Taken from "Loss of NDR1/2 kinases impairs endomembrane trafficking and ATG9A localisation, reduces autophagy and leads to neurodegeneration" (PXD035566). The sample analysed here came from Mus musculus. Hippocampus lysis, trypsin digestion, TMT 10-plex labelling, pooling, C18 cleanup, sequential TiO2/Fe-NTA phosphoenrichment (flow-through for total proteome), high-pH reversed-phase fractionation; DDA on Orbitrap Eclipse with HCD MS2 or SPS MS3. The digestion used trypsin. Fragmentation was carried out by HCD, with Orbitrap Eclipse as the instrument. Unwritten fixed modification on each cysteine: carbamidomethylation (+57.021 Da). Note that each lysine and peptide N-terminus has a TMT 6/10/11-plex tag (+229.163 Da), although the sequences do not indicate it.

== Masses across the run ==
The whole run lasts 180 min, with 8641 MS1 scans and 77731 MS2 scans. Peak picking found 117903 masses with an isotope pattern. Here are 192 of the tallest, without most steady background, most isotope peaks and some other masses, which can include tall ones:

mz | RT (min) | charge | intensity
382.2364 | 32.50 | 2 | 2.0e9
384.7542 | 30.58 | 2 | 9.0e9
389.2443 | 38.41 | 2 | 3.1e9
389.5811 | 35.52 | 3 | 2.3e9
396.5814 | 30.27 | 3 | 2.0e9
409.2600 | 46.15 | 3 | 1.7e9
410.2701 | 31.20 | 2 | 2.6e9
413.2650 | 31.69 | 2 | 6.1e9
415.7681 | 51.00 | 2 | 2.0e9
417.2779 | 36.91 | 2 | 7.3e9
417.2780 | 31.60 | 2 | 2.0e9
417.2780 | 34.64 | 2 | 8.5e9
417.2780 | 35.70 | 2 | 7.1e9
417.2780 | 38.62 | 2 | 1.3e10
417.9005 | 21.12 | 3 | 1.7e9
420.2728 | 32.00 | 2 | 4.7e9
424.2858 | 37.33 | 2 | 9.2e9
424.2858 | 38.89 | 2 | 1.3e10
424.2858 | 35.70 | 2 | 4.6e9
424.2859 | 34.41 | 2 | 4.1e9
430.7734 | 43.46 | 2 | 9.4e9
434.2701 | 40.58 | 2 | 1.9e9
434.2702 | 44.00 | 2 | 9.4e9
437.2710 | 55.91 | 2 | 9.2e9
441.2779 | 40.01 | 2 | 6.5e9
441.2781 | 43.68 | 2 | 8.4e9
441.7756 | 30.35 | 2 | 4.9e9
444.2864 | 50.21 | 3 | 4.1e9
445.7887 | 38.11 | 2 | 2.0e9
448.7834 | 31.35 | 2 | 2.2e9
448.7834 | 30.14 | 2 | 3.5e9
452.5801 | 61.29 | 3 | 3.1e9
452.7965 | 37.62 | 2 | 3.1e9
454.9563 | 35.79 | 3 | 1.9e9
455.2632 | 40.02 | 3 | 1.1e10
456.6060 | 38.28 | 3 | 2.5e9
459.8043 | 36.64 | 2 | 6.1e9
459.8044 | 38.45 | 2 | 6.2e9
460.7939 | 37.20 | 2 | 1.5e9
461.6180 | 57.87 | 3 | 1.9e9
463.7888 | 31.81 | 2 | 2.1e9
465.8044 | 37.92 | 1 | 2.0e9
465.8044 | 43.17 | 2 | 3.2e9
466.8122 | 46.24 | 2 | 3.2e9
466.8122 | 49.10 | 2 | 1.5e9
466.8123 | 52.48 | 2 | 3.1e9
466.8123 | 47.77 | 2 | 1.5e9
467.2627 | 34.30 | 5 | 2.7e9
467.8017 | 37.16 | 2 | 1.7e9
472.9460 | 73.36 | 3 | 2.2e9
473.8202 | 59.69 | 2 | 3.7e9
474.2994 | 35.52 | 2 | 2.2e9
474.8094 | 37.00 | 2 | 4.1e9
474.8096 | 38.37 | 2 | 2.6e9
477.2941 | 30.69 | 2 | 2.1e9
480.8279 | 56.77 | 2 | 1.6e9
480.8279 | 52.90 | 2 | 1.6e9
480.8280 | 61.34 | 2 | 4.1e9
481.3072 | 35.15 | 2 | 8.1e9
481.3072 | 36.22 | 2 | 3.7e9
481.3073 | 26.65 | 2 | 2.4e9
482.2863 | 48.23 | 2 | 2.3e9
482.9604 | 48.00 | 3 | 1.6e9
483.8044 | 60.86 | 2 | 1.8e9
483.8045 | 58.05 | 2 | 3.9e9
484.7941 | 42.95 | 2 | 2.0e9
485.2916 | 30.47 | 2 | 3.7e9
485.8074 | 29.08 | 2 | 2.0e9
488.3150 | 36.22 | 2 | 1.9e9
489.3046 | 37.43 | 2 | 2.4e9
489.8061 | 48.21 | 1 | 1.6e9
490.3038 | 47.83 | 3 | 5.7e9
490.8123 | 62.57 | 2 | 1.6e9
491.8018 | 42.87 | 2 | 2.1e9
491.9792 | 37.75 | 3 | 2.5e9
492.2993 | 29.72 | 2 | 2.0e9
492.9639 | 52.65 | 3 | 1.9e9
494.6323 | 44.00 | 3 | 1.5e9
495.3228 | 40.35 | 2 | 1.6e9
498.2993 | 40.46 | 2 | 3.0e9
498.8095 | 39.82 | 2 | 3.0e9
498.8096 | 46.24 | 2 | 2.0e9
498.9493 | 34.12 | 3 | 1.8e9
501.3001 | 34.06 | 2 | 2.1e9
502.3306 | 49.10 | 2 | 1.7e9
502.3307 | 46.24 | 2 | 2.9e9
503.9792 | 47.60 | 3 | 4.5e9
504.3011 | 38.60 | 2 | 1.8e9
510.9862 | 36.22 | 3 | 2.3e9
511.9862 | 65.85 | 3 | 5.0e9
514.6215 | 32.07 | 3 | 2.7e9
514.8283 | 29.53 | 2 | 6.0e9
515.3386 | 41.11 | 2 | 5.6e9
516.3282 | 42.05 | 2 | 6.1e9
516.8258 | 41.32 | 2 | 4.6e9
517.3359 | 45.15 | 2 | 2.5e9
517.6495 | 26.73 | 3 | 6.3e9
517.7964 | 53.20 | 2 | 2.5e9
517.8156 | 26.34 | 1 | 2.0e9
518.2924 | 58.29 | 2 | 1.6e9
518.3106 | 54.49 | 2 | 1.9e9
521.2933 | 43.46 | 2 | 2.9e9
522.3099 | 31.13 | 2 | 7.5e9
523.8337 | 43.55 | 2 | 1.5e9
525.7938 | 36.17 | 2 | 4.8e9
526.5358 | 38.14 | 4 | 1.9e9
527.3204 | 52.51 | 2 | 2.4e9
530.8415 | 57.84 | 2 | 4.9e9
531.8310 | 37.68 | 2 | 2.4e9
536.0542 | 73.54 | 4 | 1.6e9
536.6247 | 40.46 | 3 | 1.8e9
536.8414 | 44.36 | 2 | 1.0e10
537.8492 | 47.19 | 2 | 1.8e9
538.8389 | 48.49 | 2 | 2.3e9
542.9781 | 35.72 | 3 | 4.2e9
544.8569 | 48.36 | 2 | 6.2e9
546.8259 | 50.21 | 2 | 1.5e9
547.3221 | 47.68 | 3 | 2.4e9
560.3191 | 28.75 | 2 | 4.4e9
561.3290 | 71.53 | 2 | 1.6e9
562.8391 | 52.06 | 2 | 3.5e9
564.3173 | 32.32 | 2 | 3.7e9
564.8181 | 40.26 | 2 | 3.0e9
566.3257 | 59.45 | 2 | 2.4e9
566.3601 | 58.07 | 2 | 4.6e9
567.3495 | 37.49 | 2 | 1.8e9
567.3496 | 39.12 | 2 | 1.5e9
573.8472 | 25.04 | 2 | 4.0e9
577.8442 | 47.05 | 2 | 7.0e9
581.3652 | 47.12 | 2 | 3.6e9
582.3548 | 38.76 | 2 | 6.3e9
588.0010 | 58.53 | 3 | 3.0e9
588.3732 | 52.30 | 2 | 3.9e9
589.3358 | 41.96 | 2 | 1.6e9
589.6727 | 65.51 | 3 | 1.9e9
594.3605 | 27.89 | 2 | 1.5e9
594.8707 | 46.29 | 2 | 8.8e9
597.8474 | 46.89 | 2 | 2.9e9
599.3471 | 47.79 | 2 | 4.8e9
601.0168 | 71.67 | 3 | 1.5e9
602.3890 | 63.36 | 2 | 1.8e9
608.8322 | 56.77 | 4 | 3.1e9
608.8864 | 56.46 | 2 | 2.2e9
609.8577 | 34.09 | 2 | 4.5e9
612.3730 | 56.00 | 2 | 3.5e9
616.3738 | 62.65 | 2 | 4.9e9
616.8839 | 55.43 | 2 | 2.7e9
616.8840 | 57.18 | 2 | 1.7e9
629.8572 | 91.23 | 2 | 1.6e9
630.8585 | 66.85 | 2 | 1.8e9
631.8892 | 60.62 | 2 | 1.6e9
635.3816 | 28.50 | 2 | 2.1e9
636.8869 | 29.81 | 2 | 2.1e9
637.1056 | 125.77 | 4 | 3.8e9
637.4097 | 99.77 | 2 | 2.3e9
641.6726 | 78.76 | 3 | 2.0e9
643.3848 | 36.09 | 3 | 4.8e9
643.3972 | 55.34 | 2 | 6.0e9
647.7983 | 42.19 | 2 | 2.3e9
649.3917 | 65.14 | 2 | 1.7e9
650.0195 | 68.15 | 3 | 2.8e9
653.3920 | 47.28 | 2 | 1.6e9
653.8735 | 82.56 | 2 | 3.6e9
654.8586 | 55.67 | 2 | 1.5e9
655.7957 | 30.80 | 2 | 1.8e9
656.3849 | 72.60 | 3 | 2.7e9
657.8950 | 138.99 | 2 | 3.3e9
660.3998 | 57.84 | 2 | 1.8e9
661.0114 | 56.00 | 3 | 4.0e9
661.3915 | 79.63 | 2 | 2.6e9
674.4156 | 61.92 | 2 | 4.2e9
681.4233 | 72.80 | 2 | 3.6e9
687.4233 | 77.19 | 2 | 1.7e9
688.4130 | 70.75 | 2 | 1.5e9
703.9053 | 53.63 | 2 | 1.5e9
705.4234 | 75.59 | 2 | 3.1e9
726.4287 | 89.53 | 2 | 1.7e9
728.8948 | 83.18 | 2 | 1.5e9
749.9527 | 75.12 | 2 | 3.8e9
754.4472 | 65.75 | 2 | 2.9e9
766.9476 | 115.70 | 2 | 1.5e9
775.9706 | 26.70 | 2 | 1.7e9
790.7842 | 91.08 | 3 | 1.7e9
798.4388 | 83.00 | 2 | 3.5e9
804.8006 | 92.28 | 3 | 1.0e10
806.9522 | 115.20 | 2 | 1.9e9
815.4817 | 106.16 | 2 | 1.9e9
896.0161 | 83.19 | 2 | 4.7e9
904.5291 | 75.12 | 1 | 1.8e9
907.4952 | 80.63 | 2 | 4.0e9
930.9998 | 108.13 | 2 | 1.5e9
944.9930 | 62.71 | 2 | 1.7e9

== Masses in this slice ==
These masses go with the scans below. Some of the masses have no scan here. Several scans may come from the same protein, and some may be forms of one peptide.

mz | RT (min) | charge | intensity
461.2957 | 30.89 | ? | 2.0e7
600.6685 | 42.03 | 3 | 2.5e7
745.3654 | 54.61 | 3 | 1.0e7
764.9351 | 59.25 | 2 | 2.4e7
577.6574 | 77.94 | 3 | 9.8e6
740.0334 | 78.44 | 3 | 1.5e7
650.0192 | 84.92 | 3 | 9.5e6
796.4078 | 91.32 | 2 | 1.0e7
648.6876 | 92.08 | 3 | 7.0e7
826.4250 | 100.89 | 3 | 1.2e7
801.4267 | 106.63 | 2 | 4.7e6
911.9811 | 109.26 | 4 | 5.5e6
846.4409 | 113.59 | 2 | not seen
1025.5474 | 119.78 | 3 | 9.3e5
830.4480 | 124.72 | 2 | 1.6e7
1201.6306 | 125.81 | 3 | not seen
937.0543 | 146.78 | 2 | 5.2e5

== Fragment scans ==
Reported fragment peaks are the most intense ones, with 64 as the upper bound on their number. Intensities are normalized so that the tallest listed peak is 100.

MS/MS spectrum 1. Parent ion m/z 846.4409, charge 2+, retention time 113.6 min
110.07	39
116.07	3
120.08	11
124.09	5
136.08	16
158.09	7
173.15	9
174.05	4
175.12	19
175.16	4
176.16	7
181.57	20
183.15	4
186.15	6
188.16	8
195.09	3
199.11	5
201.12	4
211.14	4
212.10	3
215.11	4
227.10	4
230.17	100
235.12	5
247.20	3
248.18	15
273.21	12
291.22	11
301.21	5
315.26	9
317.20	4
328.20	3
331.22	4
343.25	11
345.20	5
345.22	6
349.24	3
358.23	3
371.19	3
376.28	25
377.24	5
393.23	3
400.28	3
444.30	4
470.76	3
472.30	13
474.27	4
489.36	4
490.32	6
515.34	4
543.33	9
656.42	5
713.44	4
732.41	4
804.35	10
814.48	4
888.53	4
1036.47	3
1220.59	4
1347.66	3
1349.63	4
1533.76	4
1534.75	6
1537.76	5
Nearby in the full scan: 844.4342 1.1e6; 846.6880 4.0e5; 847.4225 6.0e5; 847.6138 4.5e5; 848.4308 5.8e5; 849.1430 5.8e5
Peak identities: 175.12 y1, 345.22 y3, 474.27 y4, 1036.47 y9, 1220.59 y11, 1349.63 y12, 343.25 b1, 472.30 b2, 543.33 b3, 656.42 b4, 713.44 b5, 814.48 b6, 1347.66 b10, 158.09 y1-NH3, 215.11 y2-NH3, 328.20 y3-NH3, 804.35 y6-NH3, 315.26 a1, 444.30 a2, 515.34 a3, 371.19 int EALG, 230.17 cleaved tag
Putative peptide: LEALGTGW[Dioxidation]EELGR 85%
Protein: Spectrin beta chain (Sptbn2, Q68FG2)

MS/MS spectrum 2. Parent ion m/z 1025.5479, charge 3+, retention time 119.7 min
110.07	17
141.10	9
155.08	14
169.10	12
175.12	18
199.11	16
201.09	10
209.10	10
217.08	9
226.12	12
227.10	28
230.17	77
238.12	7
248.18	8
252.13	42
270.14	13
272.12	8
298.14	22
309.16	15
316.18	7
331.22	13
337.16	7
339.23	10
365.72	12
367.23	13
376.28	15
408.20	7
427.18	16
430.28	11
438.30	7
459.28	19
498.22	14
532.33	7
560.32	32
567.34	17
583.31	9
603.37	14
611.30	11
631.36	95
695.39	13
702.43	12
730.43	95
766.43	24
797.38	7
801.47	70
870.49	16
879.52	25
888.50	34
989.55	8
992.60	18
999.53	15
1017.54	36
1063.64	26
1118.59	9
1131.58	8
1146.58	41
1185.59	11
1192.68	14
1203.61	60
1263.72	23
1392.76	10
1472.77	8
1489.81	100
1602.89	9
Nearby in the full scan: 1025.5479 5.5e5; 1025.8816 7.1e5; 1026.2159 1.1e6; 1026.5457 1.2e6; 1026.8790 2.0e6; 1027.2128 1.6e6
Peak identities: 175.12 y1, 430.28 y4, 567.34 y5, 695.39 y6, 766.43 y7, 879.52 y8, 992.60 y9, 1063.64 y10, 1192.68 y11, 1263.72 y12, 1392.76 y13, 1489.81 y14, 1602.89 y15, 331.22 b1, 459.28 b2, 560.32 b3, 631.36 b4, 730.43 b5, 801.47 b6, 888.50 b7, 1017.54 b8, 1146.58 b9, 1203.61 b10, 1472.77 y14-NH3, 870.49 b7-H2O, 999.53 b8-H2O, 1185.59 b10-H2O, 603.37 a4, 702.43 a5, 989.55 a8, 1118.59 a9, 141.10 int PA-CO, 155.08 int GP, 169.10 int PA, 199.11 int PE-CO, 201.09 int EA, 209.10 int HA, 217.08 int SE, 226.12 int GPA, 227.10 int PE, 252.13 int PAT-H2O, 270.14 int PAT, 272.12 int AEA, 298.14 int PEA, 337.16 int AQH, 408.20 int AQHA, 427.18 int PEAE, 498.22 int PEAEA, 611.30 int PEAEAL, 110.07 Imm-H, 230.17 cleaved tag
Putative peptide: TQTAVASEEGPATLPEAEALLAQHAALR 99%
Protein: Spectrin beta chain (Sptbn2, Q68FG2)

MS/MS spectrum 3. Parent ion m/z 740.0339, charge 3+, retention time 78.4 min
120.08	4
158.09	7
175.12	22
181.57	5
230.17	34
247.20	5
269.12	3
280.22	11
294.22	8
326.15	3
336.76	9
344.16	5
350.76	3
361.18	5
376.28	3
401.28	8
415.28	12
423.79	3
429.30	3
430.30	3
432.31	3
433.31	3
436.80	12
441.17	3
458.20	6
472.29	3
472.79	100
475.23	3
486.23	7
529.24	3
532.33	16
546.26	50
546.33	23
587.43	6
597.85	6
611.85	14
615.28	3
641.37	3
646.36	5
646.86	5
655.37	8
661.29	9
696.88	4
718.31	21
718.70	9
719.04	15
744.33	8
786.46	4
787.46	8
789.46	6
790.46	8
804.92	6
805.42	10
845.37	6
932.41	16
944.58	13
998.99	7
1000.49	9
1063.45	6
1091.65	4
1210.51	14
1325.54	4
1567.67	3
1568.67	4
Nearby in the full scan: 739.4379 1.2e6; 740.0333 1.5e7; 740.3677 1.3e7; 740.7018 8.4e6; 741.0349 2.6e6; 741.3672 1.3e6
Peak identities: 175.12 y1, 361.18 y3, 475.23 y4, 546.26 y5, 661.29 y6, 587.43 b1, 294.22 b1^2, 350.76 b2^2, 415.28 b3^2, 944.58 b4, 472.79 b4^2, 1091.65 b5, 546.33 b5^2, 611.85 b6^2, 655.37 b7^2, 158.09 y1-NH3, 344.16 y3-NH3, 458.20 y4-NH3, 529.24 y5-NH3, 744.33 y7-CH4SO, 845.37 y8-CH4SO, 932.41 y9-CH4SO, 1063.45 y10-CH4SO, 1210.51 y11-CH4SO, 1325.54 y12-CH4SO, 1567.67 y14-CH4SO, 646.36 b7-H2O^2, 696.88 b8-H2O^2, 718.70 precursor-CH4SO^3, 120.08 Imm-F, 230.17 cleaved tag, 646.86 b7-H2O^2 M+1, 719.04 precursor-CH4SO^3 M+1, 1568.67 y14-CH4SO M+1
Putative peptide: KLEDFMSTM[Oxidation]DANGER 98%
Protein: Spectrin beta chain (Sptbn2, Q68FG2)

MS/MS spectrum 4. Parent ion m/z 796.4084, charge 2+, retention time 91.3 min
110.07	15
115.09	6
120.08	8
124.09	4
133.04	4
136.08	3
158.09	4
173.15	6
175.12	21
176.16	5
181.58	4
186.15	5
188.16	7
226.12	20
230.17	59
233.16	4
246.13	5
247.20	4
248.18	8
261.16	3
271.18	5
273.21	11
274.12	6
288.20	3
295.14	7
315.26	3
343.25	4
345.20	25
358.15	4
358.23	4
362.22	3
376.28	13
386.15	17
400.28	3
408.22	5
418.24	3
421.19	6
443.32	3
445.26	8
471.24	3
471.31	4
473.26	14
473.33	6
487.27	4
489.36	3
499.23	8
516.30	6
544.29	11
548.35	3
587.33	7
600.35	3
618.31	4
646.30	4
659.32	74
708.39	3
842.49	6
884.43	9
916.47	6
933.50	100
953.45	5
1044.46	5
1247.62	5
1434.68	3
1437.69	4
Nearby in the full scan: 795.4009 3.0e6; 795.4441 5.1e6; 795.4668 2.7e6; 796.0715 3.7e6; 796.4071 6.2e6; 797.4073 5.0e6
Peak identities: 175.12 y1, 288.20 y2, 548.35 y4, 708.39 y5, 933.50 y7, 1247.62 y10, 345.20 b1, 473.26 b2, 544.29 b3, 659.32 b4, 884.43 b6, 1044.46 b7, 158.09 y1-NH3, 271.18 y2-NH3, 418.24 y3-NH3, 916.47 y7-NH3, 445.26 a2, 516.30 a3, 226.12 int PQ, 233.16 int LF-CO, 246.13 int CL-CO, 261.16 int LF, 274.12 int CL, 386.15 int PQC, 421.19 int CLF, 499.23 int PQCL, 646.30 int PQCLF, 120.08 Imm-F, 133.04 Imm-C(cam), 230.17 cleaved tag
Putative peptide: DQADPQCLFLR 99%
Protein: Spectrin beta chain (Sptbn2, Q68FG2)

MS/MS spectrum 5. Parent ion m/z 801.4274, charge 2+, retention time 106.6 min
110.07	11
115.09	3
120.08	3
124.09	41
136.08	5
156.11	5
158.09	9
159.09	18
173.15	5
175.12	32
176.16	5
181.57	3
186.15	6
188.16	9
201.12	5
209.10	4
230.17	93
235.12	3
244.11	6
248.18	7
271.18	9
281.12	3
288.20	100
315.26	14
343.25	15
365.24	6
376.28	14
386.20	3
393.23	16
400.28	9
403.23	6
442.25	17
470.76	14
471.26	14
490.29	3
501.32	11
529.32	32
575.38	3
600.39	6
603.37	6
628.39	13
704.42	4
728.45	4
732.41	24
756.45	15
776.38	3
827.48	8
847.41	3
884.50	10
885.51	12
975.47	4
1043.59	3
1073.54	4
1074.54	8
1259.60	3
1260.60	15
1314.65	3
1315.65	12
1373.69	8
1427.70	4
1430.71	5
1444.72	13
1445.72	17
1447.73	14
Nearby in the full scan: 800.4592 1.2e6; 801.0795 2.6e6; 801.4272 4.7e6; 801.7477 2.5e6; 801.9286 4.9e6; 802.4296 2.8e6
Peak identities: 175.12 y1, 288.20 y2, 403.23 y3, 1073.54 y9, 1259.60 y11, 343.25 b1, 400.28 b2, 529.32 b3, 628.39 b4, 756.45 b5, 827.48 b6, 884.50 b7, 1314.65 b10, 158.09 y1-NH3, 271.18 y2-NH3, 386.20 y3-NH3, 315.26 a1, 501.32 a3, 600.39 a4, 728.45 a5, 159.09 Imm-W, 230.17 cleaved tag
Putative peptide: LGEVQAGWEDLR 99%
Protein: Spectrin beta chain (Sptbn2, Q68FG2)

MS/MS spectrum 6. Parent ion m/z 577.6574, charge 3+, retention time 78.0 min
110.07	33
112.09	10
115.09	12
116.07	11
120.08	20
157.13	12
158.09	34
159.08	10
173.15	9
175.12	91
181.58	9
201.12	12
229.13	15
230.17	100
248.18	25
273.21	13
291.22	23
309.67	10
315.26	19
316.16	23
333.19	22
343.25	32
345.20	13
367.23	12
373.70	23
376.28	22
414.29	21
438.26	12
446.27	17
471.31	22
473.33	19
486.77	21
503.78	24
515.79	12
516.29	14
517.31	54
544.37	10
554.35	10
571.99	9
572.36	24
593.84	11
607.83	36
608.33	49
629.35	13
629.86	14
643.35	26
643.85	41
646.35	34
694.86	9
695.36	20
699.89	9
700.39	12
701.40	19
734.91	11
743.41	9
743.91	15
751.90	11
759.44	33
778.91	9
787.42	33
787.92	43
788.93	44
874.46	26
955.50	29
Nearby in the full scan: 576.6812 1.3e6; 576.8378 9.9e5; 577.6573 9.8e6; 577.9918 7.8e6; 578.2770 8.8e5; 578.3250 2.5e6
Peak identities: 175.12 y1, 333.19 y3, 446.27 y4, 517.31 y5, 646.35 y6, 759.44 y7, 874.46 y8, 515.79 y9^2, 694.86 y13^2, 343.25 b1, 414.29 b2, 471.31 b3, 572.36 b4, 701.40 b5, 486.77 b7^2, 607.83 b9^2, 643.35 b10^2, 699.89 b11^2, 743.41 b12^2, 158.09 y1-NH3, 229.13 y2-NH3, 316.16 y3-NH3, 554.35 b4-H2O, 955.50 b7-NH3, 315.26 a1, 544.37 a4, 159.08 int GT, 201.12 int IS, 112.09 Imm-R-NH3, 230.17 cleaved tag, 516.29 y9^2 M+1, 608.33 b9^2 M+1, 643.85 b10^2 M+1, 700.39 b11^2 M+1, 743.91 b12^2 M+1
Putative peptide: LAGTERDLEAISAR 99%
Protein: Spectrin beta chain (Sptbn2, Q68FG2)

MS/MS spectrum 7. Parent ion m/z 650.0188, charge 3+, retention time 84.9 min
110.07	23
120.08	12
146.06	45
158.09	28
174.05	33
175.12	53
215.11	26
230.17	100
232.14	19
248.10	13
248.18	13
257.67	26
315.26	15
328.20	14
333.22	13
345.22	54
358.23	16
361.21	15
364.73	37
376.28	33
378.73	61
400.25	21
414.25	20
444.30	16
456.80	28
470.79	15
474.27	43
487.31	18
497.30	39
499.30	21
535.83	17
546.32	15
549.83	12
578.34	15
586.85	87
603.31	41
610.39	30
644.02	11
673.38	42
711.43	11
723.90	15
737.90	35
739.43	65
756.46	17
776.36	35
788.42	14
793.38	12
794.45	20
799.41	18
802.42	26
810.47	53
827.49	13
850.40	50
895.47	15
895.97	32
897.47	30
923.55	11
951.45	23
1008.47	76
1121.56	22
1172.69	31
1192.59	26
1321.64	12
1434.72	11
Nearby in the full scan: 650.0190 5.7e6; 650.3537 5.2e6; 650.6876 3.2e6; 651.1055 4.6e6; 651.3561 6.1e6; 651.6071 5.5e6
Relative to scan 1, the neutral mass is about 256.17 Da heavier. Shared peaks include scan 1's y1, y3 and y4.
Peak identities: 175.12 y1, 232.14 y2, 345.22 y3, 474.27 y4, 603.31 y5, 793.38 y6, 850.40 y7, 951.45 y8, 1008.47 y9, 1121.56 y10, 1192.59 y11, 1321.64 y12, 1434.72 y13, 358.23 b1, 257.67 b2^2, 756.46 b4, 378.73 b4^2, 827.49 b5, 414.25 b5^2, 470.79 b6^2, 499.30 b7^2, 549.83 b8^2, 578.34 b9^2, 673.38 b10^2, 737.90 b11^2, 802.42 b12^2, 158.09 y1-NH3, 215.11 y2-NH3, 328.20 y3-NH3, 776.36 y6-NH3, 497.30 b2-NH3, 610.39 b3-NH3, 739.43 b4-NH3, 810.47 b5-NH3, 923.55 b6-NH3, 644.02 precursor-H2O^3, 248.10 int GW[Trp->Kynurenin], 230.17 cleaved tag
Putative peptide: QRLEALGTGW[Trp->Kynurenin]EELGR 90%
Protein: Spectrin beta chain (Sptbn2, Q68FG2)

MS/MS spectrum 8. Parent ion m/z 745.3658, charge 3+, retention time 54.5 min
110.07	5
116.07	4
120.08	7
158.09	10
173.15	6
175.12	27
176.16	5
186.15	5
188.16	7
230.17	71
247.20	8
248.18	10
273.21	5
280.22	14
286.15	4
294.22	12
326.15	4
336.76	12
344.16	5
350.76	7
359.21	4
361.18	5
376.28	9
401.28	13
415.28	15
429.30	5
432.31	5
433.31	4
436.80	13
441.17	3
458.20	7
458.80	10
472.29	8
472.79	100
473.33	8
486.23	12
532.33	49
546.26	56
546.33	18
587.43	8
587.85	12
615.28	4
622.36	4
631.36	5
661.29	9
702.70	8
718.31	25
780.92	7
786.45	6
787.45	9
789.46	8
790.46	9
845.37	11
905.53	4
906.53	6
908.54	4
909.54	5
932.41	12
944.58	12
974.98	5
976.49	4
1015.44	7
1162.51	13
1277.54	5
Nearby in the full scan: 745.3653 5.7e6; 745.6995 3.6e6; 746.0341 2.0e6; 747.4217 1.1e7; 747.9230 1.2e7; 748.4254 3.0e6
Against scan 3, this peptide measures about 16.00 Da heavier. Recurring here: scan 3's b3^2, b4, b4^2, b5^2, y1, y3, y5 and y6.
Peak identities: 175.12 y1, 361.18 y3, 546.26 y5, 661.29 y6, 587.43 b1, 294.22 b1^2, 350.76 b2^2, 415.28 b3^2, 944.58 b4, 472.79 b4^2, 546.33 b5^2, 158.09 y1-NH3, 286.15 y2-H2O, 344.16 y3-NH3, 458.20 y4-NH3, 845.37 y8-CH4SO, 932.41 y9-CH4SO, 120.08 Imm-F, 230.17 cleaved tag
Putative peptide: KLEDFM[Oxidation]STM[Oxidation]DANGER 99%
Protein: Spectrin beta chain (Sptbn2, Q68FG2)

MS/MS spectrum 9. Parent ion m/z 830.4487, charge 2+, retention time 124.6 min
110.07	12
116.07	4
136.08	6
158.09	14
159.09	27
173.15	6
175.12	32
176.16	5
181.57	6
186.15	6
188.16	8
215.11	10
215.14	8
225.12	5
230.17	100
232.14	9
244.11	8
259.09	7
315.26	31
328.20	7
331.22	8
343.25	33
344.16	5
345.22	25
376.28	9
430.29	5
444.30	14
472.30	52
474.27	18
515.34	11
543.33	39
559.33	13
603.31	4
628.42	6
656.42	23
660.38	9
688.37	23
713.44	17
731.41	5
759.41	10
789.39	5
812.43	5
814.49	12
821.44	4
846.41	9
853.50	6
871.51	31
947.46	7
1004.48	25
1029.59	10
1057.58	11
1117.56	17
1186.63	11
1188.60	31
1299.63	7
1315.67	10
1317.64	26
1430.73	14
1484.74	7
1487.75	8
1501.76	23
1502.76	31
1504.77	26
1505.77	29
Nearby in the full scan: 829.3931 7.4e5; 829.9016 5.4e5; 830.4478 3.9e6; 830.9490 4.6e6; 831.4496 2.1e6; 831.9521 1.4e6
Relative to scan 1, this peptide measures about 31.98 Da lighter. The peaks in common include that scan's b2, b3, b4, b5, b6, y1, y3 and y4. Moved by the same mass: that scan's b10 to 1315.67, y9 to 1004.48, y11 to 1188.60, y12 to 1317.64.
Peak identities: 175.12 y1, 232.14 y2, 345.22 y3, 474.27 y4, 603.31 y5, 789.39 y6, 846.41 y7, 947.46 y8, 1004.48 y9, 1117.56 y10, 1188.60 y11, 1317.64 y12, 343.25 b1, 472.30 b2, 543.33 b3, 656.42 b4, 713.44 b5, 814.49 b6, 871.51 b7, 1057.58 b8, 1186.63 b9, 1315.67 b10, 158.09 y1-NH3, 215.11 y2-NH3, 328.20 y3-NH3, 1299.63 y12-H2O, 853.50 b7-H2O, 315.26 a1, 444.30 a2, 515.34 a3, 628.42 a4, 1029.59 a8, 821.44 precursor-H2O^2, 244.11 int GW, 259.09 int EE, 159.09 Imm-W, 230.17 cleaved tag
Putative peptide: LEALGTGWEELGR 99%
Protein: Spectrin beta chain (Sptbn2, Q68FG2)

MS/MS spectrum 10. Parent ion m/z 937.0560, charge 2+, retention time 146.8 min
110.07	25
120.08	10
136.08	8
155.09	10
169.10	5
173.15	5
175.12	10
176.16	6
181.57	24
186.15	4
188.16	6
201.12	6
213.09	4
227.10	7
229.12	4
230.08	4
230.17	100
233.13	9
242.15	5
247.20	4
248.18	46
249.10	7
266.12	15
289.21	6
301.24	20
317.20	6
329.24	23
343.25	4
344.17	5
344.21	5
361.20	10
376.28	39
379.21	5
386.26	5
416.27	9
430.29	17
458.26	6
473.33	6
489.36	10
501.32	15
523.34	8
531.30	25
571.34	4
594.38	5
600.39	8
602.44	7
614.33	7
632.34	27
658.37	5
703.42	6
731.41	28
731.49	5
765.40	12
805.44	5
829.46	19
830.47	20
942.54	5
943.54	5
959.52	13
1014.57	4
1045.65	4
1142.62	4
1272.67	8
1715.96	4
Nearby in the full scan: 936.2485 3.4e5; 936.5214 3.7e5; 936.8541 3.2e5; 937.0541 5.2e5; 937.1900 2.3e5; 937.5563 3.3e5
Peak identities: 376.28 y1, 489.36 y2, 602.44 y3, 731.49 y4, 329.24 b1, 430.29 b2, 501.32 b3, 600.39 b4, 829.46 b6, 942.54 b7, 1142.62 b9, 571.34 y8-H2O^2, 301.24 a1, 473.33 a3, 230.17 cleaved tag, 830.47 b6 M+1, 943.54 b7 M+1
Putative peptide: VTAVNDIAEQ[Deamidated]LLK 99%
Protein: Spectrin beta chain (Sptbn2, Q68FG2)

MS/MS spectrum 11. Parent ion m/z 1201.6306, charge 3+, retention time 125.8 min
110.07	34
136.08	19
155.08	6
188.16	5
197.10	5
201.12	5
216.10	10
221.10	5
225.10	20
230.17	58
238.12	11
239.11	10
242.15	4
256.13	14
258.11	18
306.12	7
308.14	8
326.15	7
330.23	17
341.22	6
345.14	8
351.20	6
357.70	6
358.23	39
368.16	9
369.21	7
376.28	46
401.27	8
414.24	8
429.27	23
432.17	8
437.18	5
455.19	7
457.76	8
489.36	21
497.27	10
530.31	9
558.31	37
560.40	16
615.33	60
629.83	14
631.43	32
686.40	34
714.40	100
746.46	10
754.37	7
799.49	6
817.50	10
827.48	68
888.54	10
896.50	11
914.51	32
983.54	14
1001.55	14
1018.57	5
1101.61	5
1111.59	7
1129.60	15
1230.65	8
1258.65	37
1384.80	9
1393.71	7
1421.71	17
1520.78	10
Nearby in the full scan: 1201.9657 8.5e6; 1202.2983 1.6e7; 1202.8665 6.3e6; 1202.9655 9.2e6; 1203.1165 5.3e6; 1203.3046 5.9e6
Peak identities: 376.28 y1, 489.36 y2, 560.40 y3, 631.43 y4, 746.46 y5, 817.50 y6, 888.54 y7, 1384.80 y12, 358.23 b1, 429.27 b2, 558.31 b3, 615.33 b4, 714.40 b5, 827.48 b6, 914.51 b7, 1001.55 b8, 1129.60 b9, 1258.65 b10, 1421.71 b11, 1520.78 b12, 799.49 y6-H2O, 896.50 b7-H2O, 983.54 b8-H2O, 1111.59 b9-H2O, 330.23 a1, 401.27 a2, 530.31 a3, 686.40 a5, 1101.61 a9, 1230.65 a10, 1393.71 a11, 155.08 int PG, 197.10 int SH-CO, 201.12 int LS, 216.10 int SQ, 221.10 int HT-H2O, 225.10 int SH, 238.12 int PGT-H2O, 239.11 int HT, 242.15 int LQ, 256.13 int PGT, 258.11 int QE, 308.14 int SHT-H2O, 326.15 int SHT, 345.14 int SQE, 368.16 int HTE, 369.21 int PGTL, 432.17 int SSQE, 455.19 int SHTE, 497.27 int PGTLQ, 110.07 Imm-H, 136.08 Imm-Y, 230.17 cleaved tag
Putative peptide: QAEGVLSSQEYVLSHTEMPGTLQAADAAIK 99%
Protein: Spectrin beta chain (Sptbn2, Q68FG2)

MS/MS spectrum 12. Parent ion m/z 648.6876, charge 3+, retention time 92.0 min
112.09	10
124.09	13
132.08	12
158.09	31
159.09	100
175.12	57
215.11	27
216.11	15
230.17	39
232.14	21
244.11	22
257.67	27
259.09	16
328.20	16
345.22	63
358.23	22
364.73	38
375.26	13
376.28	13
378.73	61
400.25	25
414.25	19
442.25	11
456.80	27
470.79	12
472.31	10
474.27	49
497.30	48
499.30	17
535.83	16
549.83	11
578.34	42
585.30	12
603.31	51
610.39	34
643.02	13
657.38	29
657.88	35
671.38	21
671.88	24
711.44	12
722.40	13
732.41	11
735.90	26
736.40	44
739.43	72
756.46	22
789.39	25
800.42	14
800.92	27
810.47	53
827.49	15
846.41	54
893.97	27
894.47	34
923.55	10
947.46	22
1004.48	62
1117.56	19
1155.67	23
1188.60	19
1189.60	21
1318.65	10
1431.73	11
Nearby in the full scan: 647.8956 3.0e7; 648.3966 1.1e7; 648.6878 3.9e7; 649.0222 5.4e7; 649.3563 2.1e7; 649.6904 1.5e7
Against scan 7, this peptide measures about 3.99 Da lighter. Recurring here: that scan's b7^2, b8^2, b9^2, y1, y2, y3, y4 and y5. Shifted by that mass, divided by the ion's charge: scan 7's b10^2 to 671.38, b11^2 to 735.90, b12^2 to 800.42, y6 to 789.39, y7 to 846.41.
Peak identities: 175.12 y1, 232.14 y2, 345.22 y3, 474.27 y4, 603.31 y5, 789.39 y6, 846.41 y7, 947.46 y8, 1004.48 y9, 1117.56 y10, 1188.60 y11, 358.23 b1, 257.67 b2^2, 756.46 b4, 378.73 b4^2, 827.49 b5, 414.25 b5^2, 470.79 b6^2, 499.30 b7^2, 549.83 b8^2, 1155.67 b9, 578.34 b9^2, 671.38 b10^2, 735.90 b11^2, 800.42 b12^2, 158.09 y1-NH3, 215.11 y2-NH3, 328.20 y3-NH3, 585.30 y5-H2O, 497.30 b2-NH3, 610.39 b3-NH3, 739.43 b4-NH3, 810.47 b5-NH3, 923.55 b6-NH3, 643.02 precursor-NH3^3, 216.11 int GW-CO, 244.11 int GW, 259.09 int EE, 112.09 Imm-R-NH3, 159.09 Imm-W, 230.17 cleaved tag, 671.88 b10^2 M+1, 736.40 b11^2 M+1, 1189.60 y11 M+1
Putative peptide: QRLEALGTGWEELGR 99%
Protein: Spectrin beta chain (Sptbn2, Q68FG2)

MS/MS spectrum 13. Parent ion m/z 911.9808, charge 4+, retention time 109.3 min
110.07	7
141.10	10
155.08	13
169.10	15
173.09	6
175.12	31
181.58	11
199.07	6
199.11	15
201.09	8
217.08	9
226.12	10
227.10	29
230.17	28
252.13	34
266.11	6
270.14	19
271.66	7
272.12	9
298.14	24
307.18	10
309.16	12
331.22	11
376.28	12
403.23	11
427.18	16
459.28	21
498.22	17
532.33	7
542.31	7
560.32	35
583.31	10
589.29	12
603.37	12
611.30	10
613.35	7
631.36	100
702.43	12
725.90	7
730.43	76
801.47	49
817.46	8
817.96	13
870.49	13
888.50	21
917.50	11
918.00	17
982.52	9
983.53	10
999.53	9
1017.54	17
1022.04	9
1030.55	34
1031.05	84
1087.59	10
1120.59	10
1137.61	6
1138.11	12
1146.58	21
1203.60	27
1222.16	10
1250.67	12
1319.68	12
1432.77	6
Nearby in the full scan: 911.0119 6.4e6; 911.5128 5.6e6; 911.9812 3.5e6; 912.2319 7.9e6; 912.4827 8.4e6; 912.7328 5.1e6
Compared with scan 2, the neutral mass is about 570.27 Da heavier. The peaks in common include scan 2's b4, b5, b6, b7, b8, b9, b10 and y1. Moved by the same mass: that scan's y5 to 1137.61 (y10 here).
Peak identities: 175.12 y1, 403.23 y3, 589.29 y5, 1137.61 y10, 817.46 y15^2, 917.50 y17^2, 1030.55 y19^2, 331.22 b1, 459.28 b2, 560.32 b3, 631.36 b4, 730.43 b5, 801.47 b6, 888.50 b7, 1017.54 b8, 1146.58 b9, 1203.60 b10, 983.53 y9-NH3, 1120.59 y10-NH3, 1319.68 y12-NH3, 1432.77 y13-NH3, 1022.04 y19-NH3^2, 542.31 b3-H2O, 613.35 b4-H2O, 870.49 b7-H2O, 999.53 b8-H2O, 532.33 a3, 603.37 a4, 702.43 a5, 141.10 int PA-CO, 155.08 int GP, 169.10 int PA, 173.09 int TA, 199.07 int SE-H2O, 199.11 int PE-CO, 201.09 int EA, 217.08 int SE, 226.12 int GPA, 227.10 int PE, 252.13 int PAT-H2O, 270.14 int PAT, 272.12 int AEA, 298.14 int PEA, 427.18 int PEAE, 498.22 int PEAEA, 611.30 int PEAEAL, 110.07 Imm-H, 230.17 cleaved tag, 817.96 y15^2 M+1, 918.00 y17^2 M+1, 1031.05 y19^2 M+1
Putative peptide: TQTAVASEEGPATLPEAEALLAQHAALRGEVER 99%
Protein: Spectrin beta chain (Sptbn2, Q68FG2)

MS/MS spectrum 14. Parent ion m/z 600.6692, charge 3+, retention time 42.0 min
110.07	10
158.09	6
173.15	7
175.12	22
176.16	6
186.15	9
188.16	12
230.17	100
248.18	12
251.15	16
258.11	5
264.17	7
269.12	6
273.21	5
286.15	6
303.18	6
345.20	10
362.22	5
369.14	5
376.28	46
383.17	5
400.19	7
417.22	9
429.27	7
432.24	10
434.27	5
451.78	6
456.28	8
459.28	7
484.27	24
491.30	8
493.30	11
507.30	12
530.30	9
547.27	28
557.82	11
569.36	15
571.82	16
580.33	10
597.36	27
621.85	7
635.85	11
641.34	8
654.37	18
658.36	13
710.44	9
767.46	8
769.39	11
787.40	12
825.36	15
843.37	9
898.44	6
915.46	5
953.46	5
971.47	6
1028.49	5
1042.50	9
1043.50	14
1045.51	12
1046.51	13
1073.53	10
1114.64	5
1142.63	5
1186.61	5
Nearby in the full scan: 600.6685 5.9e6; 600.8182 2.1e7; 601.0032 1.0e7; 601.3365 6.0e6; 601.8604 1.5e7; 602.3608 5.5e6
Peak identities: 175.12 y1, 303.18 y2, 417.22 y3, 530.30 y4, 658.36 y5, 787.40 y6, 915.46 y7, 1073.53 y9, 1186.61 y10, 345.20 b1, 251.15 b2^2, 507.30 b7^2, 1142.63 b8, 571.82 b8^2, 635.85 b9^2, 158.09 y1-NH3, 286.15 y2-NH3, 400.19 y3-NH3, 641.34 y5-NH3, 769.39 y6-H2O, 898.44 y7-NH3, 484.27 b2-NH3, 597.36 b3-NH3, 710.44 b4-NH3, 767.46 b5-NH3, 434.27 b6-H2O^2, 1114.64 a8, 230.17 cleaved tag
Putative peptide: DRIIGTQEQLNQR 99%
Protein: Spectrin beta chain (Sptbn2, Q68FG2)

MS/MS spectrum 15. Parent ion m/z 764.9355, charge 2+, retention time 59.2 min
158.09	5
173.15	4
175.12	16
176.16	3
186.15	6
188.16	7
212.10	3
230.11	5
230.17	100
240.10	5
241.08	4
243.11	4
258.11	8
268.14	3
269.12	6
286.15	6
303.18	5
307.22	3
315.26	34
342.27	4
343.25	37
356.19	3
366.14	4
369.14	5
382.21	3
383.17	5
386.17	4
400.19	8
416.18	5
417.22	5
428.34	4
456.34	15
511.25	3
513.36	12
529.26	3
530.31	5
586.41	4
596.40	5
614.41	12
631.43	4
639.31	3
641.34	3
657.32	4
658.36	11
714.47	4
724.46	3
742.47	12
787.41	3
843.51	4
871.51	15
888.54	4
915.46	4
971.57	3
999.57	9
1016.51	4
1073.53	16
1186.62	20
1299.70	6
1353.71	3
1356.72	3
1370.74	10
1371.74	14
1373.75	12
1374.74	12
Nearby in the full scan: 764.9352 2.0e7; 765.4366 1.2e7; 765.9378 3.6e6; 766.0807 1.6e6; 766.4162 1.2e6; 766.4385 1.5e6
Relative to scan 14, the neutral mass is about 271.13 Da lighter. Shared peaks include scan 14's y2, y3, y4, y5, y6, y7, y9 and y10. Shifted by that mass: scan 14's b8 to 871.51 (b6 here).
Peak identities: 175.12 y1, 303.18 y2, 417.22 y3, 530.31 y4, 658.36 y5, 787.41 y6, 915.46 y7, 1016.51 y8, 1073.53 y9, 1186.62 y10, 343.25 b1, 456.34 b2, 513.36 b3, 614.41 b4, 742.47 b5, 871.51 b6, 999.57 b7, 158.09 y1-NH3, 286.15 y2-NH3, 400.19 y3-NH3, 641.34 y5-NH3, 596.40 b4-H2O, 724.46 b5-H2O, 315.26 a1, 428.34 a2, 586.41 a4, 714.47 a5, 843.51 a6, 971.57 a7, 212.10 int TQ-H2O, 230.11 int TQ, 240.10 int QE-H2O, 243.11 int NQ, 258.11 int QE, 356.19 int QLN, 386.17 int QEQ, 416.18 int GTQE, 230.17 cleaved tag
Putative peptide: IIGTQEQLNQR 99%
Protein: Spectrin beta chain (Sptbn2, Q68FG2)

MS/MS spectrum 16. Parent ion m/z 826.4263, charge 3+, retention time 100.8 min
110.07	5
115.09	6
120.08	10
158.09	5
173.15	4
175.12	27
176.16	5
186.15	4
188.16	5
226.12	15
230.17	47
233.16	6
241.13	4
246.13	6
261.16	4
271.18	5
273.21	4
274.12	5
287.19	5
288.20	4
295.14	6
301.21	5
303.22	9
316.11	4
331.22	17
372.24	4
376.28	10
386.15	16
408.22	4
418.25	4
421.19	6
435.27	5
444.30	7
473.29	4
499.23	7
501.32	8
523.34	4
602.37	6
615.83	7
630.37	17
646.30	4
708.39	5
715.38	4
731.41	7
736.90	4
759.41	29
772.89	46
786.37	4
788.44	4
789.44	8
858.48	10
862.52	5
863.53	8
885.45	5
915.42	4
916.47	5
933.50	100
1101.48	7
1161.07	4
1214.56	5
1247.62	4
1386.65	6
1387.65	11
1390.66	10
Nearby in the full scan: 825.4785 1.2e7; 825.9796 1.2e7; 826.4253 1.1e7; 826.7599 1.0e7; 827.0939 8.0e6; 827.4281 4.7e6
Compared with scan 4, the neutral mass is about 885.45 Da heavier. The peaks in common include that scan's y1, y2, y5, y7 and y10.
Peak identities: 175.12 y1, 288.20 y2, 435.27 y3, 708.39 y5, 933.50 y7, 1247.62 y10, 331.22 b1, 444.30 b2, 501.32 b3, 630.37 b4, 759.41 b5, 858.48 b6, 615.83 b9^2, 715.38 b11^2, 772.89 b12^2, 885.45 b14^2, 158.09 y1-NH3, 271.18 y2-NH3, 418.25 y3-NH3, 916.47 y7-NH3, 303.22 a1, 602.37 a4, 731.41 a5, 226.12 int PQ, 233.16 int LF-CO, 246.13 int CL-CO, 261.16 int LF, 274.12 int CL, 316.11 int GEE, 386.15 int PQC, 421.19 int CLF, 499.23 int PQCL, 646.30 int PQCLF, 120.08 Imm-F, 230.17 cleaved tag
Putative peptide: TLGEEVTRDQADPQCLFLR 99%
Protein: Spectrin beta chain (Sptbn2, Q68FG2)

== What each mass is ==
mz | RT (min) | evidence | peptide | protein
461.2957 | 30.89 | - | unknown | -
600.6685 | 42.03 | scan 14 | DRIIGTQEQLNQR | Sptbn2
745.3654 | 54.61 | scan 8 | KLEDFM[Oxidation]STM[Oxidation]DANGER | Sptbn2
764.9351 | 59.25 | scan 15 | IIGTQEQLNQR | Sptbn2
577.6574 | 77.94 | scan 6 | LAGTERDLEAISAR | Sptbn2
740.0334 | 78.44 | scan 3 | KLEDFMSTM[Oxidation]DANGER | Sptbn2
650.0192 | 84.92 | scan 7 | QRLEALGTGW[Trp->Kynurenin]EELGR | Sptbn2
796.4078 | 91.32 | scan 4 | DQADPQCLFLR | Sptbn2
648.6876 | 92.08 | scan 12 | QRLEALGTGWEELGR | Sptbn2
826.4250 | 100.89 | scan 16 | TLGEEVTRDQADPQCLFLR | Sptbn2
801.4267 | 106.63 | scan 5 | LGEVQAGWEDLR | Sptbn2
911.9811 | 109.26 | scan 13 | TQTAVASEEGPATLPEAEALLAQHAALRGEVER | Sptbn2
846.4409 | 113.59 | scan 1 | LEALGTGW[Dioxidation]EELGR | Sptbn2
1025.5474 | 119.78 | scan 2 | TQTAVASEEGPATLPEAEALLAQHAALR | Sptbn2
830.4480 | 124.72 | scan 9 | LEALGTGWEELGR | Sptbn2
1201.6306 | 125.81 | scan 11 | QAEGVLSSQEYVLSHTEMPGTLQAADAAIK | Sptbn2
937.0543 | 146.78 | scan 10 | VTAVNDIAEQ[Deamidated]LLK | Sptbn2

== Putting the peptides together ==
- Scans 1, 2, 3, 4, 5, 6, 7, 8, 9, 10, 11, 12, 13, 14, 15 and 16: 13 peptides of Spectrin beta chain (Sptbn2, Q68FG2). These scans cover residues 908-920, 927-939, 1001-1014, 1040-1051, 1084-1116, 1126-1159 and 1183-1227 of its 2388 residues.